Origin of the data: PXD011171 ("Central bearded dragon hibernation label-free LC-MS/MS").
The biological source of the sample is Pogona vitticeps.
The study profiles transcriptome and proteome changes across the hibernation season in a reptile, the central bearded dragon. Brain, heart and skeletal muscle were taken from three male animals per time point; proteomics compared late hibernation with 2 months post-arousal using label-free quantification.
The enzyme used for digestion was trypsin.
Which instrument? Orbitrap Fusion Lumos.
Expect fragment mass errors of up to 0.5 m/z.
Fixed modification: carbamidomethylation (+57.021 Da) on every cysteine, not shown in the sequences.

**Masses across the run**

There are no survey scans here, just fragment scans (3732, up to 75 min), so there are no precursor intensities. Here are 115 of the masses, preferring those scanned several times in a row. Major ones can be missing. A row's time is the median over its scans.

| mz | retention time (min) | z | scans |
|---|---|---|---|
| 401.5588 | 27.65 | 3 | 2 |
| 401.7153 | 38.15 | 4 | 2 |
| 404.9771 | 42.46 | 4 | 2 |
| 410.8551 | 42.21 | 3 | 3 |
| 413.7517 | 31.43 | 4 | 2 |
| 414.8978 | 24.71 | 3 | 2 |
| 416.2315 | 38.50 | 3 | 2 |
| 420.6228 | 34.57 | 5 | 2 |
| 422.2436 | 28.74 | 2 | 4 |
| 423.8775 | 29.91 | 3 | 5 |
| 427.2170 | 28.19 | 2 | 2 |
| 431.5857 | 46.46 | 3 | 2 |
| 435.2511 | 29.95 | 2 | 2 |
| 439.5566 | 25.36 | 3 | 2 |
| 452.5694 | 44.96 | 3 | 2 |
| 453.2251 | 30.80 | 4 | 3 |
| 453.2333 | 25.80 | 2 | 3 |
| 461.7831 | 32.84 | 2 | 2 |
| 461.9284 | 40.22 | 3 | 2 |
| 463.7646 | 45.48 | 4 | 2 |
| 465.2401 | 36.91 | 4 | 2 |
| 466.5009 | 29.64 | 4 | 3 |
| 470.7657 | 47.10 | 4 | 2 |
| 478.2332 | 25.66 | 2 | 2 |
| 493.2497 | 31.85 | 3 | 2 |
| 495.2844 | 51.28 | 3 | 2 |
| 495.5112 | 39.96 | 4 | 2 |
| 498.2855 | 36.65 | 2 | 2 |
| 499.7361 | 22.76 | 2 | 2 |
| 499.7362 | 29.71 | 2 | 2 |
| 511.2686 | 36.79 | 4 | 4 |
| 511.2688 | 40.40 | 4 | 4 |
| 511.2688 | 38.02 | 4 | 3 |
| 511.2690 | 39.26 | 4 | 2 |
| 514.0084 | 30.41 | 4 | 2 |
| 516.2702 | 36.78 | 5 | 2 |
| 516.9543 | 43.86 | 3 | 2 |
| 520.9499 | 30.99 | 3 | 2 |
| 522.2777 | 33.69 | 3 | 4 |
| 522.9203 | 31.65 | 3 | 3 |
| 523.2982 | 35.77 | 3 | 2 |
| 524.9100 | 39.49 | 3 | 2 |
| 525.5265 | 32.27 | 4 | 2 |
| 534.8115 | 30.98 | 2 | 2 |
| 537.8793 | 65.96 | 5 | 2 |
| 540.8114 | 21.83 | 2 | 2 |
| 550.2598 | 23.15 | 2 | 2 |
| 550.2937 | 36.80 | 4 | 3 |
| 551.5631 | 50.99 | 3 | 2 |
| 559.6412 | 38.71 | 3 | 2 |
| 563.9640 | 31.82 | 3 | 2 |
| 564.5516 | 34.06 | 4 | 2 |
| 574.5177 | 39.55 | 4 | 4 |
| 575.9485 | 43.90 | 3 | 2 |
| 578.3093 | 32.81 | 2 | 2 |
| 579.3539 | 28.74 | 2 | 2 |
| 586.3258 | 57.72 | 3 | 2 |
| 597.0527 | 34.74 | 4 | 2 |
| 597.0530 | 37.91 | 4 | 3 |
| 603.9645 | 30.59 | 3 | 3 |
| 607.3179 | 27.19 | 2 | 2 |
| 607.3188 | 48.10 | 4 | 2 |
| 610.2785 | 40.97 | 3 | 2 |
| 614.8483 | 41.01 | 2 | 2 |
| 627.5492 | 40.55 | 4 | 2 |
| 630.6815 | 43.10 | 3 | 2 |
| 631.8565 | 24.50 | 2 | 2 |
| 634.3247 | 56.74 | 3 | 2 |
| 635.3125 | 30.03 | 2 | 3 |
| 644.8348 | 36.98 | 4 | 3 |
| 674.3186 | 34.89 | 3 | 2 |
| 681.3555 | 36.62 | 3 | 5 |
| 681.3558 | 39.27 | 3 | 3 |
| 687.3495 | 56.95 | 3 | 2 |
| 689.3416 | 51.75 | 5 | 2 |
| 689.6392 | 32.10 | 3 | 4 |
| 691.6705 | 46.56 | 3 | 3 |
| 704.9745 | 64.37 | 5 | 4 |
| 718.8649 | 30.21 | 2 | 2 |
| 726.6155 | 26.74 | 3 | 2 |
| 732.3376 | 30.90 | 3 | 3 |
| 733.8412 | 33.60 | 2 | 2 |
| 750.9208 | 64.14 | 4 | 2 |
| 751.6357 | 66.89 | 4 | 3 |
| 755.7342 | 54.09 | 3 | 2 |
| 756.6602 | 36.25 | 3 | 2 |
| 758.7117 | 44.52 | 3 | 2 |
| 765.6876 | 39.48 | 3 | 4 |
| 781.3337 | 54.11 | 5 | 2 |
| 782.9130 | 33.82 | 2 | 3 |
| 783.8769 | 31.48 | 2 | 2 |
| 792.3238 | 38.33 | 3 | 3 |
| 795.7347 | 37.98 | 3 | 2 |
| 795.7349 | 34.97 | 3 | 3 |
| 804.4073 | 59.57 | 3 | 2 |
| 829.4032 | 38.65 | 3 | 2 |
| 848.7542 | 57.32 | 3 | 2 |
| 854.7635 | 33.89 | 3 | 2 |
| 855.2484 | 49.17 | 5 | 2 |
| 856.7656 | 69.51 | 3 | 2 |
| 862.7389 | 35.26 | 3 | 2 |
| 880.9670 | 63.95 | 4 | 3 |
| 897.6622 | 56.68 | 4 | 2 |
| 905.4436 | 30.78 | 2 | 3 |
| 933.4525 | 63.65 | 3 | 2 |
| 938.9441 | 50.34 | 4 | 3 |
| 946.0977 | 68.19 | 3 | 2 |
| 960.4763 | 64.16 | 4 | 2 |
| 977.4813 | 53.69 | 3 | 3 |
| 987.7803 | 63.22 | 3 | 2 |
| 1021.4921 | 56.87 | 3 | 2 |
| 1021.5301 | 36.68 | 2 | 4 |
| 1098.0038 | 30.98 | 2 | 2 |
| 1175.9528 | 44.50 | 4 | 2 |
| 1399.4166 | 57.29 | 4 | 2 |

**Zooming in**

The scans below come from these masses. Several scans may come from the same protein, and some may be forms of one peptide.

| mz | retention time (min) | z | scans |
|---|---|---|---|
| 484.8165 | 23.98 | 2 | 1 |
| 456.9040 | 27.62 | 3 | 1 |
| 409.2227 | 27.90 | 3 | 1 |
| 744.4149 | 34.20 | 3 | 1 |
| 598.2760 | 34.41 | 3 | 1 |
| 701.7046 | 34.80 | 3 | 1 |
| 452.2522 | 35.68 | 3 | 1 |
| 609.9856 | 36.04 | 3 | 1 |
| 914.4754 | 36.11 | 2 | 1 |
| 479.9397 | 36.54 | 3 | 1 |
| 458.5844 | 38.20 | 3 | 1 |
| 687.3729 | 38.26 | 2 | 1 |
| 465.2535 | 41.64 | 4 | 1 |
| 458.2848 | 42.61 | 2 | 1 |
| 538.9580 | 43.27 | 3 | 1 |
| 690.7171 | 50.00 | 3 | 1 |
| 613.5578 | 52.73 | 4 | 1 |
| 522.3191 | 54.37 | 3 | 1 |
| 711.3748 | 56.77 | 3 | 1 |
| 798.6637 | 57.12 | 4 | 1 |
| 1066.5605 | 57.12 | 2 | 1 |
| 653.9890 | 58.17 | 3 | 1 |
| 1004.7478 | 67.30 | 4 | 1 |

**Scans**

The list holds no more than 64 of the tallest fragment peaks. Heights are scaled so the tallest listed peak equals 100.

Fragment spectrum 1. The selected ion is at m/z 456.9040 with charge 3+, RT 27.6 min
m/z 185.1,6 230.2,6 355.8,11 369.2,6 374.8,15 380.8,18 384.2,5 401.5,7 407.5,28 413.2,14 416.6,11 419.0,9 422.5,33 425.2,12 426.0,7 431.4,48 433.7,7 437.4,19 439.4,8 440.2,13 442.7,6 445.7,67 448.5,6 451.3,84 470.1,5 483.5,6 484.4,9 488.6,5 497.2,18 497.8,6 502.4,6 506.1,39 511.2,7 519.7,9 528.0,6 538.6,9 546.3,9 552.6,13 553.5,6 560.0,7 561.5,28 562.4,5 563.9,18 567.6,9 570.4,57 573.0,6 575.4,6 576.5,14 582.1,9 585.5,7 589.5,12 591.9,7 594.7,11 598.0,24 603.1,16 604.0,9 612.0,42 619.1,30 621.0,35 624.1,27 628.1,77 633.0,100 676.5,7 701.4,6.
Rank 1: NDEHTRRELAK
Probability: 99%
Matched peaks:
m/z 185.1,6 [?] 230.2,6 [b2] 355.8,11 [?] 369.2,6 [?] 374.8,15 [?] 380.8,18 [y9 3+] 384.2,5 [?] 401.5,7 [?] 407.5,28 [?] 413.2,14 [?] 416.6,11 [?] 419.0,9 [?] 422.5,33 [?] 425.2,12 [?] 426.0,7 [?] 431.4,48 [?] 433.7,7 [?] 437.4,19 [y7 2+] 439.4,8 [?] 440.2,13 [?] 442.7,6 [?] 445.7,67 [?] 448.5,6 [?] 451.3,84 [p-H2O 3+] 470.1,5 [?] 483.5,6 [?] 484.4,9 [?] 488.6,5 [?] 497.2,18 [?] 497.8,6 [?] 502.4,6 [?] 506.1,39 [y8 2+] 511.2,7 [?] 519.7,9 [b8 2+] 528.0,6 [?] 538.6,9 [?] 546.3,9 [?] 552.6,13 [?] 553.5,6 [?] 560.0,7 [?] 561.5,28 [?] 562.4,5 [?] 563.9,18 [?] 567.6,9 [?] 570.4,57 [y9 2+] 573.0,6 [?] 575.4,6 [?] 576.5,14 [b9 2+] 582.1,9 [?] 585.5,7 [?] 589.5,12 [?] 591.9,7 [?] 594.7,11 [?] 598.0,24 [?] 603.1,16 [?] 604.0,9 [?] 612.0,42 [b10 2+] 619.1,30 [?] 621.0,35 [?] 624.1,27 [?] 628.1,77 [y10 2+] 633.0,100 [?] 676.5,7 [?] 701.4,6 [?].

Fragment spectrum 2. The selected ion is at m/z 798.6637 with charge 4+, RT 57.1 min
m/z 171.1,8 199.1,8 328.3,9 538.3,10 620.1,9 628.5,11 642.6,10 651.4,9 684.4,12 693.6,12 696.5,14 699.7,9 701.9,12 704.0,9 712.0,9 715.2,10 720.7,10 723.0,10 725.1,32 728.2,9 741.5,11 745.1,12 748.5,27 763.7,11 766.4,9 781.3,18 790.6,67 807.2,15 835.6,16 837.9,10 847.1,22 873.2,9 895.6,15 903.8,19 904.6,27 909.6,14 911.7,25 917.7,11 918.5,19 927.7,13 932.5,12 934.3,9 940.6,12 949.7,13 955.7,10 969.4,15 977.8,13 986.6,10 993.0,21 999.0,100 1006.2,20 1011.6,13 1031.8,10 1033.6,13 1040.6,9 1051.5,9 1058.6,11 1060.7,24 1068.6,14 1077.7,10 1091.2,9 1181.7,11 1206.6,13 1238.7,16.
Rank 1: VVELPKTDEGLGFNIMGGKEQNSPIYISR
Probability: 99%
Matched peaks:
m/z 171.1,8 [a2] 199.1,8 [b2] 328.3,9 [b3] 538.3,10 [y4] 620.1,9 [b12 2+] 628.5,11 [?] 642.6,10 [?] 651.4,9 [y5] 684.4,12 [?] 693.6,12 [b13 2+] 696.5,14 [y12 2+] 699.7,9 [?] 701.9,12 [?] 704.0,9 [?] 712.0,9 [?] 715.2,10 [?] 720.7,10 [?] 723.0,10 [?] 725.1,32 [y13 2+] 728.2,9 [?] 741.5,11 [b14-H2O 2+] 745.1,12 [?] 748.5,27 [y6] 763.7,11 [?] 766.4,9 [?] 781.3,18 [?] 790.6,67 [y14 2+] 807.2,15 [b15 2+] 835.6,16 [y7] 837.9,10 [?] 847.1,22 [y15 2+] 873.2,9 [?] 895.6,15 [?] 903.8,19 [?] 904.6,27 [?] 909.6,14 [?] 911.7,25 [?] 917.7,11 [?] 918.5,19 [?] 927.7,13 [?] 932.5,12 [y8-NH3] 934.3,9 [?] 940.6,12 [?] 949.7,13 [y8] 955.7,10 [?] 969.4,15 [?] 977.8,13 [y17 2+ or b27 3+] 986.6,10 [?] 993.0,21 [?] 999.0,100 [y27 3+] 1006.2,20 [y18 2+] 1011.6,13 [b9] 1031.8,10 [?] 1033.6,13 [?] 1040.6,9 [a10] 1051.5,9 [?] 1058.6,11 [?] 1060.7,24 [?] 1068.6,14 [b10] 1077.7,10 [y9] 1091.2,9 [y20 2+] 1181.7,11 [b11] 1206.6,13 [y10] 1238.7,16 [b12].

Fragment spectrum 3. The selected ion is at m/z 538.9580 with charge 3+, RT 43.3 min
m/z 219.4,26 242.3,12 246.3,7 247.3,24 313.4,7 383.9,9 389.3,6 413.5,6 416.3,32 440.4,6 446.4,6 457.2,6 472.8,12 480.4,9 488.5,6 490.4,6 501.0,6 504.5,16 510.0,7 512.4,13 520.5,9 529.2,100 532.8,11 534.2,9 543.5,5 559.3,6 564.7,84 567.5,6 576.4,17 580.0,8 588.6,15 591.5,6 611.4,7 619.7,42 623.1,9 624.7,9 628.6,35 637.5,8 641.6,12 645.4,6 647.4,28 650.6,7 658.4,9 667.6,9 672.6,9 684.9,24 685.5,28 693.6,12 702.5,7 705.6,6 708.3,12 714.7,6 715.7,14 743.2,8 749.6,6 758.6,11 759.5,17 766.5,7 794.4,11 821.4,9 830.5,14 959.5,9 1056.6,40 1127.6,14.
Rank 1: VFLQAPEAGGAKAEAR
Probability: 99%
Matched peaks:
m/z 219.4,26 [?] 242.3,12 [?] 246.3,7 [y2] 247.3,24 [b2] 313.4,7 [?] 383.9,9 [?] 389.3,6 [?] 413.5,6 [?] 416.3,32 [?] 440.4,6 [?] 446.4,6 [y4] 457.2,6 [?] 472.8,12 [?] 480.4,9 [y10 2+] 488.5,6 [?] 490.4,6 [?] 501.0,6 [?] 504.5,16 [?] 510.0,7 [?] 512.4,13 [b11-H2O 2+] 520.5,9 [?] 529.2,100 [y11 2+] 532.8,11 [?] 534.2,9 [?] 543.5,5 [?] 559.3,6 [b5] 564.7,84 [y12 2+] 567.5,6 [?] 576.4,17 [b12-H2O 2+] 580.0,8 [?] 588.6,15 [?] 591.5,6 [?] 611.4,7 [?] 619.7,42 [?] 623.1,9 [?] 624.7,9 [?] 628.6,35 [y13 2+] 637.5,8 [?] 641.6,12 [?] 645.4,6 [y6] 647.4,28 [?] 650.6,7 [?] 658.4,9 [?] 667.6,9 [?] 672.6,9 [?] 684.9,24 [y14 2+] 685.5,28 [?] 693.6,12 [?] 702.5,7 [y7] 705.6,6 [?] 708.3,12 [?] 714.7,6 [?] 715.7,14 [?] 743.2,8 [?] 749.6,6 [y15-H2O 2+] 758.6,11 [y15 2+] 759.5,17 [y8] 766.5,7 [?] 794.4,11 [?] 821.4,9 [?] 830.5,14 [y9] 959.5,9 [y10] 1056.6,40 [y11] 1127.6,14 [y12].

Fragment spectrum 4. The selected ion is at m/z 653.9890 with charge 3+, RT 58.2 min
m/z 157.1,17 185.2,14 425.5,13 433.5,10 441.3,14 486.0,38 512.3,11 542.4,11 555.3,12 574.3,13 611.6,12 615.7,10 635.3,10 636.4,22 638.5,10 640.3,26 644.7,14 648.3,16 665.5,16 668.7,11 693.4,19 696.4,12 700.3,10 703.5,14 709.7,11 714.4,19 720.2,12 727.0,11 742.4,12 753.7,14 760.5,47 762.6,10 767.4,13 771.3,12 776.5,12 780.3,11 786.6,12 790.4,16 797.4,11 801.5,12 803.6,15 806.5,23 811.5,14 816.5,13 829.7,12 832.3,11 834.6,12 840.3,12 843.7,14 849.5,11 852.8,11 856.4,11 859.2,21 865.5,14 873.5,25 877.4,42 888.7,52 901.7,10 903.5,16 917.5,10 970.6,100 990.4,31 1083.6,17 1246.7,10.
Rank 1: SPPMDWYLPLGEDKPKS
Probability: 99%
Matched peaks:
m/z 157.1,17 [a2] 185.2,14 [b2] 425.5,13 [?] 433.5,10 [?] 441.3,14 [y4-H2O] 486.0,38 [y9 2+] 512.3,11 [?] 542.4,11 [y10 2+] 555.3,12 [?] 574.3,13 [y5] 611.6,12 [?] 615.7,10 [?] 635.3,10 [?] 636.4,22 [?] 638.5,10 [?] 640.3,26 [?] 644.7,14 [?] 648.3,16 [p-H2O 3+] 665.5,16 [?] 668.7,11 [?] 693.4,19 [?] 696.4,12 [?] 700.3,10 [?] 703.5,14 [y6] 709.7,11 [?] 714.4,19 [b6] 720.2,12 [?] 727.0,11 [?] 742.4,12 [y7-H2O or b13-H2O 2+] 753.7,14 [?] 760.5,47 [y7] 762.6,10 [?] 767.4,13 [?] 771.3,12 [?] 776.5,12 [?] 780.3,11 [?] 786.6,12 [?] 790.4,16 [?] 797.4,11 [?] 801.5,12 [?] 803.6,15 [?] 806.5,23 [b14-H2O 2+] 811.5,14 [?] 816.5,13 [?] 829.7,12 [?] 832.3,11 [?] 834.6,12 [?] 840.3,12 [?] 843.7,14 [?] 849.5,11 [?] 852.8,11 [?] 856.4,11 [?] 859.2,21 [?] 865.5,14 [?] 873.5,25 [y8] 877.4,42 [b7] 888.7,52 [y15 2+] 901.7,10 [?] 903.5,16 [?] 917.5,10 [?] 970.6,100 [y9] 990.4,31 [b8] 1083.6,17 [y10] 1246.7,10 [y11].

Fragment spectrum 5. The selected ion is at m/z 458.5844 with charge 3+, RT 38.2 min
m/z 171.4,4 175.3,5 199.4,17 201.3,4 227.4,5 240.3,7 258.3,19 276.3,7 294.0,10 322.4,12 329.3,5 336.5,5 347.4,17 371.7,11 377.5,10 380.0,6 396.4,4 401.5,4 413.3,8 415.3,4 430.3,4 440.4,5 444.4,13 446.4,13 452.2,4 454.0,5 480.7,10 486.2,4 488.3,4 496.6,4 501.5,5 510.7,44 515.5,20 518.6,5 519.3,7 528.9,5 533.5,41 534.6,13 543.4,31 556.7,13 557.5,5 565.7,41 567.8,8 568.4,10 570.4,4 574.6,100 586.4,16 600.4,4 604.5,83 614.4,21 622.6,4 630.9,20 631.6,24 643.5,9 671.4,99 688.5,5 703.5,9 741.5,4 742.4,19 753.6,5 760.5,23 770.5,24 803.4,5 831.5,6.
Rank 1: TREGVAGVASVAEK
Probability: 99%
Matched peaks:
m/z 171.4,4 [?] 175.3,5 [?] 199.4,17 [?] 201.3,4 [?] 227.4,5 [?] 240.3,7 [b2-H2O] 258.3,19 [b2 or y2-H2O] 276.3,7 [y2] 294.0,10 [?] 322.4,12 [?] 329.3,5 [y3-H2O] 336.5,5 [b7 2+] 347.4,17 [y3] 371.7,11 [?] 377.5,10 [?] 380.0,6 [?] 396.4,4 [?] 401.5,4 [?] 413.3,8 [?] 415.3,4 [?] 430.3,4 [?] 440.4,5 [?] 444.4,13 [b4] 446.4,13 [y4] 452.2,4 [?] 454.0,5 [?] 480.7,10 [?] 486.2,4 [?] 488.3,4 [?] 496.6,4 [?] 501.5,5 [?] 510.7,44 [?] 515.5,20 [y5-H2O or a5] 518.6,5 [?] 519.3,7 [?] 528.9,5 [?] 533.5,41 [y5] 534.6,13 [y5 isotope] 543.4,31 [b5] 556.7,13 [?] 557.5,5 [?] 565.7,41 [?] 567.8,8 [?] 568.4,10 [?] 570.4,4 [?] 574.6,100 [?] 586.4,16 [y6-H2O or a6] 600.4,4 [?] 604.5,83 [y6] 614.4,21 [b6 or b13 2+] 622.6,4 [?] 630.9,20 [?] 631.6,24 [?] 643.5,9 [?] 671.4,99 [b7] 688.5,5 [?] 703.5,9 [y7] 741.5,4 [?] 742.4,19 [?] 753.6,5 [?] 760.5,23 [y8] 770.5,24 [b8] 803.4,5 [?] 831.5,6 [y9].

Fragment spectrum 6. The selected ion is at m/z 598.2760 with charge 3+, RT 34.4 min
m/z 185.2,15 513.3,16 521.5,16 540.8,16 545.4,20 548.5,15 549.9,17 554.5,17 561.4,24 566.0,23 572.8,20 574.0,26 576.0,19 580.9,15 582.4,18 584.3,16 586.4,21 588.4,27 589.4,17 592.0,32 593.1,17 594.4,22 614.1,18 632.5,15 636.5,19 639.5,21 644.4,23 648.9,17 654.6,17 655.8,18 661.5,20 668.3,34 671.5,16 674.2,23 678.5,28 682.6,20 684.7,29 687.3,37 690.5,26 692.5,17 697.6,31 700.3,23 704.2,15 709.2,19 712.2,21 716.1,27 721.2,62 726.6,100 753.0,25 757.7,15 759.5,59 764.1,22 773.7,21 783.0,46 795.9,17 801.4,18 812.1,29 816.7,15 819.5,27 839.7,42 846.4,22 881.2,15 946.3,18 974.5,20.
Rank 1: MRLNEDSQEETNQKA
Probability: 99%
Matched peaks:
m/z 185.2,15 [?] 513.3,16 [?] 521.5,16 [?] 540.8,16 [?] 545.4,20 [?] 548.5,15 [?] 549.9,17 [?] 554.5,17 [?] 561.4,24 [y5] 566.0,23 [?] 572.8,20 [?] 574.0,26 [?] 576.0,19 [?] 580.9,15 [?] 582.4,18 [?] 584.3,16 [?] 586.4,21 [?] 588.4,27 [?] 589.4,17 [?] 592.0,32 [?] 593.1,17 [?] 594.4,22 [?] 614.1,18 [?] 632.5,15 [?] 636.5,19 [?] 639.5,21 [?] 644.4,23 [b5] 648.9,17 [?] 654.6,17 [?] 655.8,18 [?] 661.5,20 [?] 668.3,34 [?] 671.5,16 [?] 674.2,23 [?] 678.5,28 [?] 682.6,20 [?] 684.7,29 [?] 687.3,37 [?] 690.5,26 [y6] 692.5,17 [?] 697.6,31 [?] 700.3,23 [?] 704.2,15 [?] 709.2,19 [?] 712.2,21 [?] 716.1,27 [?] 721.2,62 [?] 726.6,100 [?] 753.0,25 [?] 757.7,15 [?] 759.5,59 [b6] 764.1,22 [?] 773.7,21 [?] 783.0,46 [?] 795.9,17 [?] 801.4,18 [?] 812.1,29 [?] 816.7,15 [?] 819.5,27 [y7] 839.7,42 [?] 846.4,22 [b7] 881.2,15 [?] 946.3,18 [?] 974.5,20 [b8].

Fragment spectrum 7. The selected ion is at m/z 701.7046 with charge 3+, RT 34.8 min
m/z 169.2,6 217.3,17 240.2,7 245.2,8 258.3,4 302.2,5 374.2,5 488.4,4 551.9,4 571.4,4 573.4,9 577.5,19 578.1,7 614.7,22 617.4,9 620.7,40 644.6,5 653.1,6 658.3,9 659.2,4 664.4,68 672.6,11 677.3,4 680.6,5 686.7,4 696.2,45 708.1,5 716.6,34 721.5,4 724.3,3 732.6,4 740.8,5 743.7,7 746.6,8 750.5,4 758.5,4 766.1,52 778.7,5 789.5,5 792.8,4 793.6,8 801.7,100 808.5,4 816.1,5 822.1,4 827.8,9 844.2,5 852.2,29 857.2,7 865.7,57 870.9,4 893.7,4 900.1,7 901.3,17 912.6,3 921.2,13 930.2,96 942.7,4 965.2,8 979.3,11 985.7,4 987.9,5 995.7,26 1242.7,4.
Rank 1: no confident match

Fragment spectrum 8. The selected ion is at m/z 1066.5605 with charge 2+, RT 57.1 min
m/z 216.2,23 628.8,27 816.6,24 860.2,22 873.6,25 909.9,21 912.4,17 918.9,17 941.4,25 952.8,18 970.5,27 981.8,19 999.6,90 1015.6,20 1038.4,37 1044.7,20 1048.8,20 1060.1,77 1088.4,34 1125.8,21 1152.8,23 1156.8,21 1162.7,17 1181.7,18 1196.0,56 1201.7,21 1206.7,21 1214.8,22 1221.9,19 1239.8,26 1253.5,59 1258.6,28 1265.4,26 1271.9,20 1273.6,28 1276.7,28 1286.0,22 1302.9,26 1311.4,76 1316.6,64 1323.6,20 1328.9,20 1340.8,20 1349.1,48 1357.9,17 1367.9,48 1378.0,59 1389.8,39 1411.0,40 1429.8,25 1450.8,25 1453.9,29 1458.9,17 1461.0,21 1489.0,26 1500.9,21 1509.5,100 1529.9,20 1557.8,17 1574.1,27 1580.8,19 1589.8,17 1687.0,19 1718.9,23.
Rank 1: CTLAEKLGGSCVISLEGKPL
Probability: 98%
Matched peaks:
m/z 216.2,23 [?] 628.8,27 [?] 816.6,24 [b7] 860.2,22 [b16 2+] 873.6,25 [b8] 909.9,21 [?] 912.4,17 [b9-H2O] 918.9,17 [?] 941.4,25 [?] 952.8,18 [b18 2+] 970.5,27 [?] 981.8,19 [?] 999.6,90 [b10-H2O] 1015.6,20 [?] 1038.4,37 [?] 1044.7,20 [?] 1048.8,20 [?] 1060.1,77 [?] 1088.4,34 [?] 1125.8,21 [?] 1152.8,23 [?] 1156.8,21 [?] 1162.7,17 [?] 1181.7,18 [?] 1196.0,56 [?] 1201.7,21 [?] 1206.7,21 [?] 1214.8,22 [?] 1221.9,19 [?] 1239.8,26 [?] 1253.5,59 [?] 1258.6,28 [b12-H2O] 1265.4,26 [?] 1271.9,20 [?] 1273.6,28 [?] 1276.7,28 [b12] 1286.0,22 [?] 1302.9,26 [?] 1311.4,76 [?] 1316.6,64 [y13] 1323.6,20 [?] 1328.9,20 [?] 1340.8,20 [?] 1349.1,48 [?] 1357.9,17 [?] 1367.9,48 [?] 1378.0,59 [?] 1389.8,39 [b13] 1411.0,40 [?] 1429.8,25 [y14] 1450.8,25 [?] 1453.9,29 [?] 1458.9,17 [b14-H2O] 1461.0,21 [?] 1489.0,26 [?] 1500.9,21 [?] 1509.5,100 [?] 1529.9,20 [?] 1557.8,17 [y15] 1574.1,27 [?] 1580.8,19 [?] 1589.8,17 [b15] 1687.0,19 [y16] 1718.9,23 [b16].

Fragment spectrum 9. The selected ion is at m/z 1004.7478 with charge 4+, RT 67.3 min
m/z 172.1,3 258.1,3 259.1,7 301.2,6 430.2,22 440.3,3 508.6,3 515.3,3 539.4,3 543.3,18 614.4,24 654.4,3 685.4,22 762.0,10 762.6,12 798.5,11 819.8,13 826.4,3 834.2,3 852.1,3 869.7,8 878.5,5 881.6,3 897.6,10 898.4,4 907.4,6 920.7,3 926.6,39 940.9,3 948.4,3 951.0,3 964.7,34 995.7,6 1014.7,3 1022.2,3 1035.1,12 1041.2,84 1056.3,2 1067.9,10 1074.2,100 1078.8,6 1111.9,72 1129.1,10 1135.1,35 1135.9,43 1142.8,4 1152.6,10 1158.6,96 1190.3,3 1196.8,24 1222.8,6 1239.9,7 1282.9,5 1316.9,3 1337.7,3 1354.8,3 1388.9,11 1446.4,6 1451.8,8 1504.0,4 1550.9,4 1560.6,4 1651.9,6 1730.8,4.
Rank 1: ADEEIAALVVDNGSGMCKAGFAGDDAPRAVFPSIVGRPR
Probability: 90%
Matched peaks:
m/z 172.1,3 [?] 258.1,3 [?] 259.1,7 [?] 301.2,6 [?] 430.2,22 [?] 440.3,3 [?] 508.6,3 [?] 515.3,3 [?] 539.4,3 [?] 543.3,18 [?] 614.4,24 [?] 654.4,3 [?] 685.4,22 [?] 762.0,10 [y14 2+] 762.6,12 [?] 798.5,11 [?] 819.8,13 [y15 2+] 826.4,3 [?] 834.2,3 [?] 852.1,3 [?] 869.7,8 [?] 878.5,5 [?] 881.6,3 [y8] 897.6,10 [?] 898.4,4 [?] 907.4,6 [?] 920.7,3 [?] 926.6,39 [y27 3+] 940.9,3 [?] 948.4,3 [?] 951.0,3 [?] 964.7,34 [?] 995.7,6 [?] 1014.7,3 [y19 2+] 1022.2,3 [?] 1035.1,12 [?] 1041.2,84 [?] 1056.3,2 [?] 1067.9,10 [?] 1074.2,100 [?] 1078.8,6 [y21 2+] 1111.9,72 [?] 1129.1,10 [?] 1135.1,35 [?] 1135.9,43 [?] 1142.8,4 [y22 2+] 1152.6,10 [?] 1158.6,96 [?] 1190.3,3 [b24 2+] 1196.8,24 [?] 1222.8,6 [?] 1239.9,7 [?] 1282.9,5 [?] 1316.9,3 [y25 2+] 1337.7,3 [y12-NH3] 1354.8,3 [y12] 1388.9,11 [y27 2+] 1446.4,6 [?] 1451.8,8 [y13] 1504.0,4 [?] 1550.9,4 [?] 1560.6,4 [?] 1651.9,6 [?] 1730.8,4 [?].

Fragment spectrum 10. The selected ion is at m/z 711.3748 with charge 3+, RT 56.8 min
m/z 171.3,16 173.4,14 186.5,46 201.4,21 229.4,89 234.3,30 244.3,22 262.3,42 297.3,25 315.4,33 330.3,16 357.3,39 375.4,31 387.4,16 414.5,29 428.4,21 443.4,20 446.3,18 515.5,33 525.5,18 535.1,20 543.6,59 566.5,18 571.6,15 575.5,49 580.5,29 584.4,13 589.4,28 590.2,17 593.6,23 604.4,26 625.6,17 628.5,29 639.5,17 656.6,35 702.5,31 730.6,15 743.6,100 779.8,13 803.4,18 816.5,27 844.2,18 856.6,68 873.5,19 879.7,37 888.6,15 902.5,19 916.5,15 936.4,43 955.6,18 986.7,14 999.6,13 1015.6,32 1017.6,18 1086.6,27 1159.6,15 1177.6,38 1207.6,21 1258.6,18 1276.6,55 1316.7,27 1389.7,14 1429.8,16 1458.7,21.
The same neutral mass as scan 8, at another charge and at about the same time. Recurring here: that scan's b7, b8, b12, b13, y13 and y14.
Rank 1: CTLAEKLGGSCVISLEGKPL
Probability: 99%
Matched peaks:
m/z 171.3,16 [?] 173.4,14 [?] 186.5,46 [?] 201.4,21 [?] 229.4,89 [y2] 234.3,30 [a2] 244.3,22 [b2-H2O] 262.3,42 [b2] 297.3,25 [?] 315.4,33 [?] 330.3,16 [?] 357.3,39 [y3] 375.4,31 [b3] 387.4,16 [?] 414.5,29 [y4] 428.4,21 [b4-H2O or b8-H2O 2+] 443.4,20 [?] 446.3,18 [b4] 515.5,33 [?] 525.5,18 [y5-H2O] 535.1,20 [?] 543.6,59 [y5] 566.5,18 [?] 571.6,15 [?] 575.5,49 [b5] 580.5,29 [b11-H2O 2+] 584.4,13 [?] 589.4,28 [b11 2+] 590.2,17 [?] 593.6,23 [?] 604.4,26 [?] 625.6,17 [?] 628.5,29 [?] 639.5,17 [?] 656.6,35 [y6] 702.5,31 [?] 730.6,15 [?] 743.6,100 [y7] 779.8,13 [y15 2+] 803.4,18 [?] 816.5,27 [b7] 844.2,18 [y16 2+] 856.6,68 [y8] 873.5,19 [b8] 879.7,37 [y17 2+] 888.6,15 [b17 2+] 902.5,19 [?] 916.5,15 [?] 936.4,43 [y18 2+] 955.6,18 [y9] 986.7,14 [y19 2+] 999.6,13 [b10-H2O] 1015.6,32 [?] 1017.6,18 [b10] 1086.6,27 [?] 1159.6,15 [?] 1177.6,38 [b11] 1207.6,21 [?] 1258.6,18 [?] 1276.6,55 [b12] 1316.7,27 [y13] 1389.7,14 [b13] 1429.8,16 [y14] 1458.7,21 [?].

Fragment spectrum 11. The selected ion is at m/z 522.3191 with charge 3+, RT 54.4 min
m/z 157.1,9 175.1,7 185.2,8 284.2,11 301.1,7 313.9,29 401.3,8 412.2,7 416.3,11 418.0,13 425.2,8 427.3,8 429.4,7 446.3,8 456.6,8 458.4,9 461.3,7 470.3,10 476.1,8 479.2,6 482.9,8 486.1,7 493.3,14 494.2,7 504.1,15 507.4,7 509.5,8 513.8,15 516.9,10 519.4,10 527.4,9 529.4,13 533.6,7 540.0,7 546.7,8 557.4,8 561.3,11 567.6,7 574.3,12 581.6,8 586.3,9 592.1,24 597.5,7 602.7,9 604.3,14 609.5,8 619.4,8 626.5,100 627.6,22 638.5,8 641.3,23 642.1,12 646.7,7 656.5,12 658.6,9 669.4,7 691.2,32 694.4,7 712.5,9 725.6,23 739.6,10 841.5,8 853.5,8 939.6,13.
Rank 1: SPVVELSKVPLIQR
Probability: 99%
Matched peaks:
m/z 157.1,9 [a2 or y1-H2O] 175.1,7 [y1] 185.2,8 [b2] 284.2,11 [b3] 301.1,7 [?] 313.9,29 [?] 401.3,8 [?] 412.2,7 [?] 416.3,11 [y3] 418.0,13 [?] 425.2,8 [?] 427.3,8 [y7 2+] 429.4,7 [?] 446.3,8 [?] 456.6,8 [?] 458.4,9 [?] 461.3,7 [?] 470.3,10 [b9 2+] 476.1,8 [?] 479.2,6 [?] 482.9,8 [?] 486.1,7 [?] 493.3,14 [?] 494.2,7 [?] 504.1,15 [?] 507.4,7 [?] 509.5,8 [?] 513.8,15 [?] 516.9,10 [?] 519.4,10 [?] 527.4,9 [y9 2+] 529.4,13 [y4] 533.6,7 [?] 540.0,7 [?] 546.7,8 [?] 557.4,8 [?] 561.3,11 [?] 567.6,7 [?] 574.3,12 [?] 581.6,8 [?] 586.3,9 [?] 592.1,24 [y10 2+] 597.5,7 [?] 602.7,9 [?] 604.3,14 [?] 609.5,8 [?] 619.4,8 [?] 626.5,100 [y5] 627.6,22 [y5 isotope] 638.5,8 [?] 641.3,23 [y11 2+] 642.1,12 [?] 646.7,7 [?] 656.5,12 [?] 658.6,9 [?] 669.4,7 [?] 691.2,32 [y12 2+] 694.4,7 [b7-H2O] 712.5,9 [b7] 725.6,23 [y6] 739.6,10 [y13 2+] 841.5,8 [?] 853.5,8 [y7] 939.6,13 [b9].

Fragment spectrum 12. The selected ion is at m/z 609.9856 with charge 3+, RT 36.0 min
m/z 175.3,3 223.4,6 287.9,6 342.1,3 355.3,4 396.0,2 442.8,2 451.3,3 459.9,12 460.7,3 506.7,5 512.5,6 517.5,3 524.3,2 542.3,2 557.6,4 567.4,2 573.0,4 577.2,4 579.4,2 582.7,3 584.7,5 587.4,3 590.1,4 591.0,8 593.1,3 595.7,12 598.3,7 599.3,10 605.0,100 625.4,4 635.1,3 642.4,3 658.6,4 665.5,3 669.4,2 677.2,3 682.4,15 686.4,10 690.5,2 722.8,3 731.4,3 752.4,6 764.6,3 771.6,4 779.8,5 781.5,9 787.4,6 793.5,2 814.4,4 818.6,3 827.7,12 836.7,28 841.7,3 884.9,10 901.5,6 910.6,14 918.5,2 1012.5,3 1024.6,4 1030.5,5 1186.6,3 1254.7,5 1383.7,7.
Rank 1: RLNQIGVENTEENRR
Probability: 99%
Matched peaks:
m/z 175.3,3 [?] 223.4,6 [?] 287.9,6 [?] 342.1,3 [?] 355.3,4 [?] 396.0,2 [?] 442.8,2 [?] 451.3,3 [?] 459.9,12 [y7 2+] 460.7,3 [?] 506.7,5 [?] 512.5,6 [?] 517.5,3 [?] 524.3,2 [y8 2+] 542.3,2 [?] 557.6,4 [?] 567.4,2 [?] 573.0,4 [?] 577.2,4 [?] 579.4,2 [?] 582.7,3 [?] 584.7,5 [?] 587.4,3 [?] 590.1,4 [?] 591.0,8 [?] 593.1,3 [?] 595.7,12 [?] 598.3,7 [?] 599.3,10 [?] 605.0,100 [?] 625.4,4 [b5] 635.1,3 [?] 642.4,3 [?] 658.6,4 [?] 665.5,3 [b6-NH3] 669.4,2 [?] 677.2,3 [?] 682.4,15 [b6] 686.4,10 [y5-NH3] 690.5,2 [?] 722.8,3 [?] 731.4,3 [?] 752.4,6 [?] 764.6,3 [?] 771.6,4 [?] 779.8,5 [?] 781.5,9 [b7] 787.4,6 [y6-NH3] 793.5,2 [?] 814.4,4 [?] 818.6,3 [?] 827.7,12 [b14 2+ or y14-H2O 2+] 836.7,28 [y14 2+] 841.7,3 [?] 884.9,10 [?] 901.5,6 [y7-NH3] 910.6,14 [b8] 918.5,2 [y7] 1012.5,3 [?] 1024.6,4 [b9] 1030.5,5 [y8-NH3] 1186.6,3 [y10-NH3] 1254.7,5 [b11] 1383.7,7 [b12].

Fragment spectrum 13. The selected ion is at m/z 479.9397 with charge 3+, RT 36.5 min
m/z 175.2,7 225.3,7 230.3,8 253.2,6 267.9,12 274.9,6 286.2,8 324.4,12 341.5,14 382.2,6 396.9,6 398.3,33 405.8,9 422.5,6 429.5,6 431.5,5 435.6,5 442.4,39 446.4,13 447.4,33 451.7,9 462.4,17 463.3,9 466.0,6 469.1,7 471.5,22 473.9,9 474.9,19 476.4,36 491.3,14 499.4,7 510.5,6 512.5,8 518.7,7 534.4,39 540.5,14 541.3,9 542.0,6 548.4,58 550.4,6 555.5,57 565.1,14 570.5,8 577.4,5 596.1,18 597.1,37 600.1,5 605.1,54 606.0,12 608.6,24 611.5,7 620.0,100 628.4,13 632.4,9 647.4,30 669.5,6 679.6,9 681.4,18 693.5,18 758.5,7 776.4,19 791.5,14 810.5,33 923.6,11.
Rank 1: TKEGVLYVGSKTR
Probability: 99%
Matched peaks:
m/z 175.2,7 [y1] 225.3,7 [?] 230.3,8 [b2] 253.2,6 [?] 267.9,12 [?] 274.9,6 [y5 2+] 286.2,8 [?] 324.4,12 [y6 2+] 341.5,14 [?] 382.2,6 [?] 396.9,6 [?] 398.3,33 [?] 405.8,9 [y7 2+] 422.5,6 [?] 429.5,6 [?] 431.5,5 [?] 435.6,5 [?] 442.4,39 [?] 446.4,13 [?] 447.4,33 [?] 451.7,9 [?] 462.4,17 [y8 2+] 463.3,9 [?] 466.0,6 [?] 469.1,7 [?] 471.5,22 [?] 473.9,9 [?] 474.9,19 [?] 476.4,36 [?] 491.3,14 [y4] 499.4,7 [?] 510.5,6 [?] 512.5,8 [?] 518.7,7 [?] 534.4,39 [?] 540.5,14 [y10 2+] 541.3,9 [?] 542.0,6 [?] 548.4,58 [y5] 550.4,6 [?] 555.5,57 [?] 565.1,14 [?] 570.5,8 [?] 577.4,5 [?] 596.1,18 [?] 597.1,37 [?] 600.1,5 [?] 605.1,54 [y11 2+] 606.0,12 [?] 608.6,24 [?] 611.5,7 [?] 620.0,100 [?] 628.4,13 [b6] 632.4,9 [b12 2+] 647.4,30 [y6] 669.5,6 [?] 679.6,9 [?] 681.4,18 [?] 693.5,18 [?] 758.5,7 [?] 776.4,19 [?] 791.5,14 [b7] 810.5,33 [y7] 923.6,11 [y8].

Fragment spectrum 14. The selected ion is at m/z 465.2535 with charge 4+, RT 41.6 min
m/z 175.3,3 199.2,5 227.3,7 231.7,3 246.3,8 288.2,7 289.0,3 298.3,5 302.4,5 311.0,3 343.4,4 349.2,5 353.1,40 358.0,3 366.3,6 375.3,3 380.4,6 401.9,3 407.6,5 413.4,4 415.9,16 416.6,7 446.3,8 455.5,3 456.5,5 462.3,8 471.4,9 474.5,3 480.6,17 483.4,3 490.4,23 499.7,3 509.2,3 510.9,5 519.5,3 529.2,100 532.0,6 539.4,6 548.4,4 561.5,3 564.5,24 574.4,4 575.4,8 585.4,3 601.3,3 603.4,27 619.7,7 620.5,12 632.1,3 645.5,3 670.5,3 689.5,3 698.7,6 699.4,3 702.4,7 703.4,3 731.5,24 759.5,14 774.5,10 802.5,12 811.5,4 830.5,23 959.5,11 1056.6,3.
Against scan 3, the neutral mass is about 243.13 Da heavier. Recurring here: scan 3's y7, y8, y9, y10, y10 2+, y11, y11 2+ and y12 2+. Shifted by that mass: scan 3's b2 to 490.4 (b4 here), b5 to 802.5 (b7 here).
Rank 1: SRVFLQAPEAGGAKAEAR
Probability: 99%
Matched peaks:
m/z 175.3,3 [y1] 199.2,5 [?] 227.3,7 [?] 231.7,3 [?] 246.3,8 [y2] 288.2,7 [?] 289.0,3 [?] 298.3,5 [?] 302.4,5 [?] 311.0,3 [?] 343.4,4 [?] 349.2,5 [?] 353.1,40 [y11 3+] 358.0,3 [?] 366.3,6 [b6 2+] 375.3,3 [y3] 380.4,6 [?] 401.9,3 [?] 407.6,5 [?] 413.4,4 [?] 415.9,16 [y9 2+] 416.6,7 [?] 446.3,8 [y4] 455.5,3 [?] 456.5,5 [?] 462.3,8 [?] 471.4,9 [y10-H2O 2+] 474.5,3 [?] 480.6,17 [y10 2+] 483.4,3 [?] 490.4,23 [b4] 499.7,3 [?] 509.2,3 [?] 510.9,5 [?] 519.5,3 [?] 529.2,100 [y11 2+] 532.0,6 [?] 539.4,6 [?] 548.4,4 [?] 561.5,3 [?] 564.5,24 [y12 2+] 574.4,4 [y5] 575.4,8 [?] 585.4,3 [b5-H2O] 601.3,3 [?] 603.4,27 [b5] 619.7,7 [?] 620.5,12 [?] 632.1,3 [?] 645.5,3 [y6] 670.5,3 [?] 689.5,3 [?] 698.7,6 [?] 699.4,3 [?] 702.4,7 [y7] 703.4,3 [?] 731.5,24 [b6] 759.5,14 [y8] 774.5,10 [a7] 802.5,12 [b7] 811.5,4 [?] 830.5,23 [y9] 959.5,11 [y10] 1056.6,3 [y11].

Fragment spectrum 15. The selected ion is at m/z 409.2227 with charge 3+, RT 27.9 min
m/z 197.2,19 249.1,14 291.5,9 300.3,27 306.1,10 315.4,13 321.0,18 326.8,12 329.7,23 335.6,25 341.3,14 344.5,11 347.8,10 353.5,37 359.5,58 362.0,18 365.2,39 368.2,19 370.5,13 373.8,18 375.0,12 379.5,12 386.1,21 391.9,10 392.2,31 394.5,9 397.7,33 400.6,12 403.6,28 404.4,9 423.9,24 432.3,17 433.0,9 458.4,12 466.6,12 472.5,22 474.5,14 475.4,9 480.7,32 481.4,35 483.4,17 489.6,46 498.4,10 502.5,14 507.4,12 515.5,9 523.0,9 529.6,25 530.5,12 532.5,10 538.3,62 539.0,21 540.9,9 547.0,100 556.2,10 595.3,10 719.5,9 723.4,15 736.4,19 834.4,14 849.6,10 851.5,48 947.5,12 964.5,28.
Rank 1: no confident match

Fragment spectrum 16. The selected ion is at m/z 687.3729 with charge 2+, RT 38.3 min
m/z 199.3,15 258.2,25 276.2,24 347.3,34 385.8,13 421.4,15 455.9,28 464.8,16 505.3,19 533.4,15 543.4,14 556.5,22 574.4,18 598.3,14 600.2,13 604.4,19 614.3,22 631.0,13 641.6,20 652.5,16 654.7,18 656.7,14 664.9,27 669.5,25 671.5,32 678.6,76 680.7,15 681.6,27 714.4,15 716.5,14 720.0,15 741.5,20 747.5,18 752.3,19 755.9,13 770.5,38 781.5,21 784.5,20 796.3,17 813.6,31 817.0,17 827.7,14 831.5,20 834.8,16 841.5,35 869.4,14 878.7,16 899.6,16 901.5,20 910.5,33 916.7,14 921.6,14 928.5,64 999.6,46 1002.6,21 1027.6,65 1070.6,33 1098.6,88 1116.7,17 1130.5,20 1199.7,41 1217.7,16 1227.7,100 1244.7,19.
Same neutral mass as scan 5, at another charge and at about the same time. Shared peaks include scan 5's b5, b8, y2, y3, y5, y6 and y9.
Rank 1: TREGVAGVASVAEK
Probability: 99%
Matched peaks:
m/z 199.3,15 [?] 258.2,25 [b2] 276.2,24 [y2] 347.3,34 [y3] 385.8,13 [?] 421.4,15 [b9 2+] 455.9,28 [?] 464.8,16 [?] 505.3,19 [?] 533.4,15 [y5] 543.4,14 [b5] 556.5,22 [?] 574.4,18 [?] 598.3,14 [?] 600.2,13 [?] 604.4,19 [y6] 614.3,22 [b6] 631.0,13 [?] 641.6,20 [?] 652.5,16 [?] 654.7,18 [?] 656.7,14 [?] 664.9,27 [?] 669.5,25 [?] 671.5,32 [?] 678.6,76 [p-H2O 2+] 680.7,15 [?] 681.6,27 [?] 714.4,15 [?] 716.5,14 [?] 720.0,15 [?] 741.5,20 [?] 747.5,18 [?] 752.3,19 [?] 755.9,13 [?] 770.5,38 [b8] 781.5,21 [?] 784.5,20 [?] 796.3,17 [?] 813.6,31 [?] 817.0,17 [?] 827.7,14 [?] 831.5,20 [y9] 834.8,16 [?] 841.5,35 [b9] 869.4,14 [?] 878.7,16 [?] 899.6,16 [?] 901.5,20 [?] 910.5,33 [b10-H2O] 916.7,14 [?] 921.6,14 [?] 928.5,64 [b10] 999.6,46 [?] 1002.6,21 [?] 1027.6,65 [b11] 1070.6,33 [?] 1098.6,88 [b12] 1116.7,17 [y12] 1130.5,20 [?] 1199.7,41 [?] 1217.7,16 [?] 1227.7,100 [b13] 1244.7,19 [?].

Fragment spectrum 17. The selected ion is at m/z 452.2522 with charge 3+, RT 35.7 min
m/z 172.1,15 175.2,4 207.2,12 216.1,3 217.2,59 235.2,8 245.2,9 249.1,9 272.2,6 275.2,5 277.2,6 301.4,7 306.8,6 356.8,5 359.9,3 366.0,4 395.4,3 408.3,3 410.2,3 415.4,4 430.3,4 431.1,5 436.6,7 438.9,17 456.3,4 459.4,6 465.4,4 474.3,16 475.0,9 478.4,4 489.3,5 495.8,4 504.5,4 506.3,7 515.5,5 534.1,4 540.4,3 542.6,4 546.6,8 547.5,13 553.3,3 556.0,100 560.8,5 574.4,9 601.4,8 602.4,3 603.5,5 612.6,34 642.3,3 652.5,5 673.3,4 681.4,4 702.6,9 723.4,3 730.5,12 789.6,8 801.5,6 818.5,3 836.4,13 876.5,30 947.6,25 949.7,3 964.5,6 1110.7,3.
Rank 1: MIYASSKDALKK
Probability: 50%
Competing matches: MIYASSKDAIKK (prob. 50%)
Mass alone cannot separate the I and L versions.
Matched peaks, taking the likeliest candidate:
m/z 172.1,15 [?] 175.2,4 [?] 207.2,12 [?] 216.1,3 [?] 217.2,59 [a2] 235.2,8 [?] 245.2,9 [b2] 249.1,9 [?] 272.2,6 [?] 275.2,5 [y2] 277.2,6 [?] 301.4,7 [?] 306.8,6 [?] 356.8,5 [?] 359.9,3 [?] 366.0,4 [?] 395.4,3 [y7 2+] 408.3,3 [b3] 410.2,3 [?] 415.4,4 [?] 430.3,4 [?] 431.1,5 [?] 436.6,7 [?] 438.9,17 [y8 2+] 456.3,4 [?] 459.4,6 [y4] 465.4,4 [?] 474.3,16 [y9 2+] 475.0,9 [?] 478.4,4 [?] 489.3,5 [?] 495.8,4 [?] 504.5,4 [?] 506.3,7 [?] 515.5,5 [?] 534.1,4 [?] 540.4,3 [?] 542.6,4 [?] 546.6,8 [?] 547.5,13 [?] 553.3,3 [?] 556.0,100 [y10 2+] 560.8,5 [?] 574.4,9 [y5] 601.4,8 [?] 602.4,3 [?] 603.5,5 [?] 612.6,34 [y11 2+] 642.3,3 [?] 652.5,5 [?] 673.3,4 [?] 681.4,4 [?] 702.6,9 [y6] 723.4,3 [?] 730.5,12 [?] 789.6,8 [y7] 801.5,6 [?] 818.5,3 [?] 836.4,13 [?] 876.5,30 [y8] 947.6,25 [y9] 949.7,3 [?] 964.5,6 [?] 1110.7,3 [y10].

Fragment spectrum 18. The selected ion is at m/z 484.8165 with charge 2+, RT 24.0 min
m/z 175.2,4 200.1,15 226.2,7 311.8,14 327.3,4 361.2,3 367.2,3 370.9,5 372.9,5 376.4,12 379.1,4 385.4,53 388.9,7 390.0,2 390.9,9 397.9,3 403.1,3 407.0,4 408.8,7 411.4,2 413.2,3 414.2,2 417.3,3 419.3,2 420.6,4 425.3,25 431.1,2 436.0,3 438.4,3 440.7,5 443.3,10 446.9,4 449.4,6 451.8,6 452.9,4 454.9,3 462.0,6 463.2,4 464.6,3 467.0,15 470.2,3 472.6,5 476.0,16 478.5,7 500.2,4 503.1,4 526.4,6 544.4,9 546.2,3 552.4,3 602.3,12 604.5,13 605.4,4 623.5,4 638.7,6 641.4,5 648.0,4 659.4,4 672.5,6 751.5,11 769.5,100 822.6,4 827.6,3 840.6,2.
Rank 1: AKPKTPKAK
Probability: 98%
Matched peaks:
m/z 175.2,4 [?] 200.1,15 [b2] 226.2,7 [?] 311.8,14 [?] 327.3,4 [?] 361.2,3 [?] 367.2,3 [?] 370.9,5 [?] 372.9,5 [?] 376.4,12 [b7 2+ or y7-H2O 2+] 379.1,4 [?] 385.4,53 [y7 2+] 388.9,7 [?] 390.0,2 [?] 390.9,9 [?] 397.9,3 [?] 403.1,3 [?] 407.0,4 [?] 408.8,7 [?] 411.4,2 [?] 413.2,3 [?] 414.2,2 [?] 417.3,3 [?] 419.3,2 [?] 420.6,4 [?] 425.3,25 [b4] 431.1,2 [?] 436.0,3 [?] 438.4,3 [?] 440.7,5 [?] 443.3,10 [y4] 446.9,4 [?] 449.4,6 [?] 451.8,6 [?] 452.9,4 [?] 454.9,3 [?] 462.0,6 [?] 463.2,4 [?] 464.6,3 [?] 467.0,15 [?] 470.2,3 [?] 472.6,5 [?] 476.0,16 [p-H2O 2+] 478.5,7 [?] 500.2,4 [?] 503.1,4 [?] 526.4,6 [?] 544.4,9 [y5] 546.2,3 [?] 552.4,3 [?] 602.3,12 [?] 604.5,13 [?] 605.4,4 [?] 623.5,4 [b6] 638.7,6 [?] 641.4,5 [?] 648.0,4 [?] 659.4,4 [?] 672.5,6 [y6] 751.5,11 [b7] 769.5,100 [y7] 822.6,4 [b8] 827.6,3 [?] 840.6,2 [?].

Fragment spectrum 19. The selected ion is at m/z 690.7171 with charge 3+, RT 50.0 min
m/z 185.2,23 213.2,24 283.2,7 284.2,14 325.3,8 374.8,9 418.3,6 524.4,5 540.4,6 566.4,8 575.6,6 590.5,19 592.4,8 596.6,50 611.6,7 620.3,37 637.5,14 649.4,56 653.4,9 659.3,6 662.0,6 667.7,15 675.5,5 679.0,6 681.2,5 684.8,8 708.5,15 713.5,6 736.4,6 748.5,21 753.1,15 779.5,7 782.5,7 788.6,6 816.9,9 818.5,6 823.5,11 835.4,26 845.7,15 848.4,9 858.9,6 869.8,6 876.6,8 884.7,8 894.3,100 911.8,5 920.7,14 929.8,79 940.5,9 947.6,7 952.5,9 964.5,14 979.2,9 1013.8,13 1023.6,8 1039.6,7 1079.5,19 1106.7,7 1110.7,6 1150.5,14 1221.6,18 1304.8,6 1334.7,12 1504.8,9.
Rank 1: IVAPGKGILAADESVGSMAKR
Probability: 99%
Matched peaks:
m/z 185.2,23 [a2] 213.2,24 [b2] 283.2,7 [?] 284.2,14 [b3] 325.3,8 [y6 2+] 374.8,9 [y7 2+] 418.3,6 [y8 2+] 524.4,5 [?] 540.4,6 [y10 2+] 566.4,8 [b6] 575.6,6 [?] 590.5,19 [?] 592.4,8 [y5] 596.6,50 [y18 3+] 611.6,7 [y12 2+] 620.3,37 [y19 3+] 637.5,14 [?] 649.4,56 [y6] 653.4,9 [?] 659.3,6 [?] 662.0,6 [b14 2+] 667.7,15 [y13 2+] 675.5,5 [?] 679.0,6 [?] 681.2,5 [?] 684.8,8 [p-H2O 3+] 708.5,15 [a8] 713.5,6 [?] 736.4,6 [b8] 748.5,21 [y7] 753.1,15 [y15 2+] 779.5,7 [?] 782.5,7 [?] 788.6,6 [?] 816.9,9 [y16 2+] 818.5,6 [y8-NH3] 823.5,11 [?] 835.4,26 [y8] 845.7,15 [y17 2+] 848.4,9 [?] 858.9,6 [?] 869.8,6 [?] 876.6,8 [?] 884.7,8 [b19 2+] 894.3,100 [y18 2+] 911.8,5 [?] 920.7,14 [b10 or y19-H2O 2+] 929.8,79 [y19 2+] 940.5,9 [?] 947.6,7 [?] 952.5,9 [?] 964.5,14 [y9] 979.2,9 [y20 2+] 1013.8,13 [?] 1023.6,8 [?] 1039.6,7 [?] 1079.5,19 [y10] 1106.7,7 [b12] 1110.7,6 [?] 1150.5,14 [y11] 1221.6,18 [y12] 1304.8,6 [b14-H2O] 1334.7,12 [y13] 1504.8,9 [y15].

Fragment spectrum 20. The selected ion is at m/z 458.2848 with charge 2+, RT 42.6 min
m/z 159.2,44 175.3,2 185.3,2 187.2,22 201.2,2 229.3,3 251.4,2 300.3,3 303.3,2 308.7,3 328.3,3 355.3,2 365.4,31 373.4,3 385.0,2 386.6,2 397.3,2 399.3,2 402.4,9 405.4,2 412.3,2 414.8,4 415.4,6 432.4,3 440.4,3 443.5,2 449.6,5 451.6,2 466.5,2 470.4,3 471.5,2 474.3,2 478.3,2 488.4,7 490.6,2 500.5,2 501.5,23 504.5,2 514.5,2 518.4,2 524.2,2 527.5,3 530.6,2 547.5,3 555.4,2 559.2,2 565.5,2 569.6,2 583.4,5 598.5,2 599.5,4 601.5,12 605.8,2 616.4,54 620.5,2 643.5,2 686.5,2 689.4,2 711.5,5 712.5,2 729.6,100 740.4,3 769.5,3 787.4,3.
Rank 1: SVIANKVGK
Probability: 85%
Matched peaks:
m/z 159.2,44 [a2] 175.3,2 [?] 185.3,2 [?] 187.2,22 [b2] 201.2,2 [?] 229.3,3 [?] 251.4,2 [?] 300.3,3 [b3] 303.3,2 [y3] 308.7,3 [?] 328.3,3 [?] 355.3,2 [?] 365.4,31 [y7 2+] 373.4,3 [?] 385.0,2 [?] 386.6,2 [?] 397.3,2 [?] 399.3,2 [?] 402.4,9 [?] 405.4,2 [?] 412.3,2 [?] 414.8,4 [?] 415.4,6 [?] 432.4,3 [?] 440.4,3 [?] 443.5,2 [?] 449.6,5 [?] 451.6,2 [?] 466.5,2 [?] 470.4,3 [?] 471.5,2 [?] 474.3,2 [?] 478.3,2 [?] 488.4,7 [?] 490.6,2 [?] 500.5,2 [?] 501.5,23 [?] 504.5,2 [?] 514.5,2 [?] 518.4,2 [?] 524.2,2 [?] 527.5,3 [?] 530.6,2 [?] 547.5,3 [?] 555.4,2 [?] 559.2,2 [?] 565.5,2 [?] 569.6,2 [?] 583.4,5 [?] 598.5,2 [?] 599.5,4 [?] 601.5,12 [?] 605.8,2 [?] 616.4,54 [y6] 620.5,2 [?] 643.5,2 [?] 686.5,2 [?] 689.4,2 [?] 711.5,5 [?] 712.5,2 [?] 729.6,100 [y7] 740.4,3 [?] 769.5,3 [b8] 787.4,3 [?].

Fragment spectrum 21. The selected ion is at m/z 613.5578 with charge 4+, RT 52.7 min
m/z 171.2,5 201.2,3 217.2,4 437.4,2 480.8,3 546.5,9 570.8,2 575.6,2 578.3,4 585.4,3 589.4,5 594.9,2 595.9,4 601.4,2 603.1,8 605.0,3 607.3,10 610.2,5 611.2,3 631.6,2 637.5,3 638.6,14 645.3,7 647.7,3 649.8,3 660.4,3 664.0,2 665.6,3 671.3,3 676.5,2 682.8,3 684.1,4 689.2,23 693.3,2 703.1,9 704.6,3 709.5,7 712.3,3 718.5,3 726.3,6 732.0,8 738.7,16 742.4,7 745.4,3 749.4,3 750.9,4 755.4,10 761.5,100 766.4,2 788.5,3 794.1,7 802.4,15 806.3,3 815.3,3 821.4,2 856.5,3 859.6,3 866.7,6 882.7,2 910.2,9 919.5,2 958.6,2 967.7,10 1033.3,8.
Rank 1: AVSEMDSKQAEAIMSPQFIGRR
Probability: 99%
Matched peaks:
m/z 171.2,5 [b2] 201.2,3 [?] 217.2,4 [?] 437.4,2 [?] 480.8,3 [?] 546.5,9 [y9 2+] 570.8,2 [?] 575.6,2 [?] 578.3,4 [?] 585.4,3 [?] 589.4,5 [?] 594.9,2 [?] 595.9,4 [?] 601.4,2 [?] 603.1,8 [?] 605.0,3 [?] 607.3,10 [y16 3+] 610.2,5 [?] 611.2,3 [?] 631.6,2 [?] 637.5,3 [?] 638.6,14 [y11 2+] 645.3,7 [?] 647.7,3 [?] 649.8,3 [?] 660.4,3 [?] 664.0,2 [?] 665.6,3 [?] 671.3,3 [?] 676.5,2 [?] 682.8,3 [?] 684.1,4 [?] 689.2,23 [y18 3+] 693.3,2 [?] 703.1,9 [y12 2+] 704.6,3 [?] 709.5,7 [?] 712.3,3 [?] 718.5,3 [?] 726.3,6 [?] 732.0,8 [y19 3+] 738.7,16 [y13 2+] 742.4,7 [?] 745.4,3 [?] 749.4,3 [?] 750.9,4 [?] 755.4,10 [?] 761.5,100 [y20 3+] 766.4,2 [?] 788.5,3 [?] 794.1,7 [?] 802.4,15 [y14 2+] 806.3,3 [?] 815.3,3 [?] 821.4,2 [?] 856.5,3 [?] 859.6,3 [?] 866.7,6 [y15 2+] 882.7,2 [?] 910.2,9 [y16 2+] 919.5,2 [?] 958.6,2 [?] 967.7,10 [y17 2+] 1033.3,8 [y18 2+].

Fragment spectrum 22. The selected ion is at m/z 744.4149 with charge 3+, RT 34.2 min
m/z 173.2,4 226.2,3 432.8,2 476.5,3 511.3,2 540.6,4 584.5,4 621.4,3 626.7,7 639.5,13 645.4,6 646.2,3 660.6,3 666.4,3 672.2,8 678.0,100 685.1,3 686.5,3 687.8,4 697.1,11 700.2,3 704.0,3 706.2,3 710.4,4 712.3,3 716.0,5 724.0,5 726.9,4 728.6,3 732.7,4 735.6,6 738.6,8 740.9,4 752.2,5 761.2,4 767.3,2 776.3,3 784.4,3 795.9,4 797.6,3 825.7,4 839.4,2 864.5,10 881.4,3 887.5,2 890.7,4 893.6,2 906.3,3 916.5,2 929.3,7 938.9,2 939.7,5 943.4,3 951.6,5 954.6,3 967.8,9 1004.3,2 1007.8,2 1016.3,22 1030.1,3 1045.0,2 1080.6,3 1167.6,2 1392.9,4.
Rank 1: unassigned

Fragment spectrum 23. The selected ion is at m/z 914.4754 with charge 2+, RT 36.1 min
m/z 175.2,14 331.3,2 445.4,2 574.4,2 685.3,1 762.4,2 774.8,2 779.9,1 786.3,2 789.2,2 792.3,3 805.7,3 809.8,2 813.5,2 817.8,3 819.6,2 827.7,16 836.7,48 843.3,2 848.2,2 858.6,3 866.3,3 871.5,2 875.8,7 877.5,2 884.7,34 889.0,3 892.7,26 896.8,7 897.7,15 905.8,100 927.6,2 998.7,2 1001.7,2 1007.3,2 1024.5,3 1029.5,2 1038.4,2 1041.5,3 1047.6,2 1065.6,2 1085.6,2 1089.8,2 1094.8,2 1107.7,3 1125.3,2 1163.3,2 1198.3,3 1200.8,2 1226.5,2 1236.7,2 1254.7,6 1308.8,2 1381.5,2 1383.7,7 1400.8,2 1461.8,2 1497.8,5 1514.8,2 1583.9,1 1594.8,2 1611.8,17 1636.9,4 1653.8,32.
The same neutral mass as scan 12, in a different charge state and at about the same time. The peaks in common include scan 12's b9, b11, b12 and y14 2+.
Rank 1: RLNQIGVENTEENRR
Probability: 99%
Matched peaks:
m/z 175.2,14 [y1] 331.3,2 [y2] 445.4,2 [y3] 574.4,2 [?] 685.3,1 [?] 762.4,2 [?] 774.8,2 [?] 779.9,1 [?] 786.3,2 [?] 789.2,2 [?] 792.3,3 [?] 805.7,3 [?] 809.8,2 [?] 813.5,2 [?] 817.8,3 [?] 819.6,2 [?] 827.7,16 [b14 2+ or y14-H2O 2+] 836.7,48 [y14 2+] 843.3,2 [?] 848.2,2 [?] 858.6,3 [?] 866.3,3 [?] 871.5,2 [?] 875.8,7 [?] 877.5,2 [?] 884.7,34 [?] 889.0,3 [?] 892.7,26 [?] 896.8,7 [?] 897.7,15 [?] 905.8,100 [p-H2O 2+] 927.6,2 [?] 998.7,2 [?] 1001.7,2 [?] 1007.3,2 [?] 1024.5,3 [b9] 1029.5,2 [y8-H2O] 1038.4,2 [?] 1041.5,3 [?] 1047.6,2 [?] 1065.6,2 [?] 1085.6,2 [?] 1089.8,2 [?] 1094.8,2 [?] 1107.7,3 [b10-H2O] 1125.3,2 [?] 1163.3,2 [?] 1198.3,3 [?] 1200.8,2 [?] 1226.5,2 [?] 1236.7,2 [?] 1254.7,6 [b11] 1308.8,2 [?] 1381.5,2 [?] 1383.7,7 [b12] 1400.8,2 [?] 1461.8,2 [?] 1497.8,5 [b13] 1514.8,2 [?] 1583.9,1 [?] 1594.8,2 [?] 1611.8,17 [?] 1636.9,4 [b14-NH3] 1653.8,32 [b14].

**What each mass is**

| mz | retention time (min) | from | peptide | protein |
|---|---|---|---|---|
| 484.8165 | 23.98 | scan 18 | AKPKTPKAK | Histone H1-like (A0A6J0U403) |
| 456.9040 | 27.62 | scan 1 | NDEHTRRELAK | RHOA |
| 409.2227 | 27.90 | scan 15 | not assigned | - |
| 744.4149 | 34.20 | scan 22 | not assigned | - |
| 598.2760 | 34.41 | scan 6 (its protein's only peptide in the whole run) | MRLNEDSQEETNQKA | TRMT5 (rests on one peptide) |
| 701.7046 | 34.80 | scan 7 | not assigned | - |
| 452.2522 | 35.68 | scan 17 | MIYASSKDALKK (I or L uncertain) | CFL1 |
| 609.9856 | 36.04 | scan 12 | RLNQIGVENTEENRR | ALDOC |
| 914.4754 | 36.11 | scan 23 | RLNQIGVENTEENRR | ALDOC |
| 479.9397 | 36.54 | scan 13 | TKEGVLYVGSKTR | SNCB |
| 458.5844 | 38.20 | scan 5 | TREGVAGVASVAEK | SNCB |
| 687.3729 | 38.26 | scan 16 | TREGVAGVASVAEK | SNCB |
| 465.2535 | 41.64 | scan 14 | SRVFLQAPEAGGAKAEAR | PPP1R9B |
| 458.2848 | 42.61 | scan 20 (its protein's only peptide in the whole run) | SVIANKVGK | SPEG (rests on one peptide) |
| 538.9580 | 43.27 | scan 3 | VFLQAPEAGGAKAEAR | PPP1R9B |
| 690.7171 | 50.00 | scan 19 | IVAPGKGILAADESVGSMAKR | ALDOC |
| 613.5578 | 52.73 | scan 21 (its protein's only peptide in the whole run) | AVSEMDSKQAEAIMSPQFIGRR | Tyrosine 3-monooxygenase (A0A6J0T7A0) (rests on one peptide) |
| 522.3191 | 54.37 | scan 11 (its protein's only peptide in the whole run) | SPVVELSKVPLIQR | GRK2 (rests on one peptide) |
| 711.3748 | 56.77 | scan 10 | CTLAEKLGGSCVISLEGKPL | CFL1 |
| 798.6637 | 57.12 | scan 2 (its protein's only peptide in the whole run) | VVELPKTDEGLGFNIMGGKEQNSPIYISR | LIN7B (rests on one peptide) |
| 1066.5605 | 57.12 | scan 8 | CTLAEKLGGSCVISLEGKPL | CFL1 |
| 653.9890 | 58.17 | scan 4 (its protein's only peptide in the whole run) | SPPMDWYLPLGEDKPKS | C14H22orf39 (rests on one peptide) |
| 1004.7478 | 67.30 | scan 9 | ADEEIAALVVDNGSGMCKAGFAGDDAPRAVFPSIVGRPR | a variant or close relative of ACTA1 |

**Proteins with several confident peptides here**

- Scans 3 and 14: 2 peptides of Neurabin-2 isoform X1 (PPP1R9B, A0A6J0TRQ9). These scans cover residues 251-268 of its 851 residues.
- Scans 5, 13 and 16: 2 peptides of Beta-synuclein (SNCB, A0ABM5FKZ3). These scans cover residues 33-57 of its 133 residues.
- Scans 8, 10 and 17: 2 peptides of Cofilin-1 (CFL1, A0ABM5F4G7). These scans cover residues 115-126 and 147-166 of its 166 residues.
- Scans 12, 19 and 23: 2 peptides of Fructose-bisphosphate aldolase (ALDOC, A0ABM5ENT0). These scans cover residues 23-57 of its 364 residues.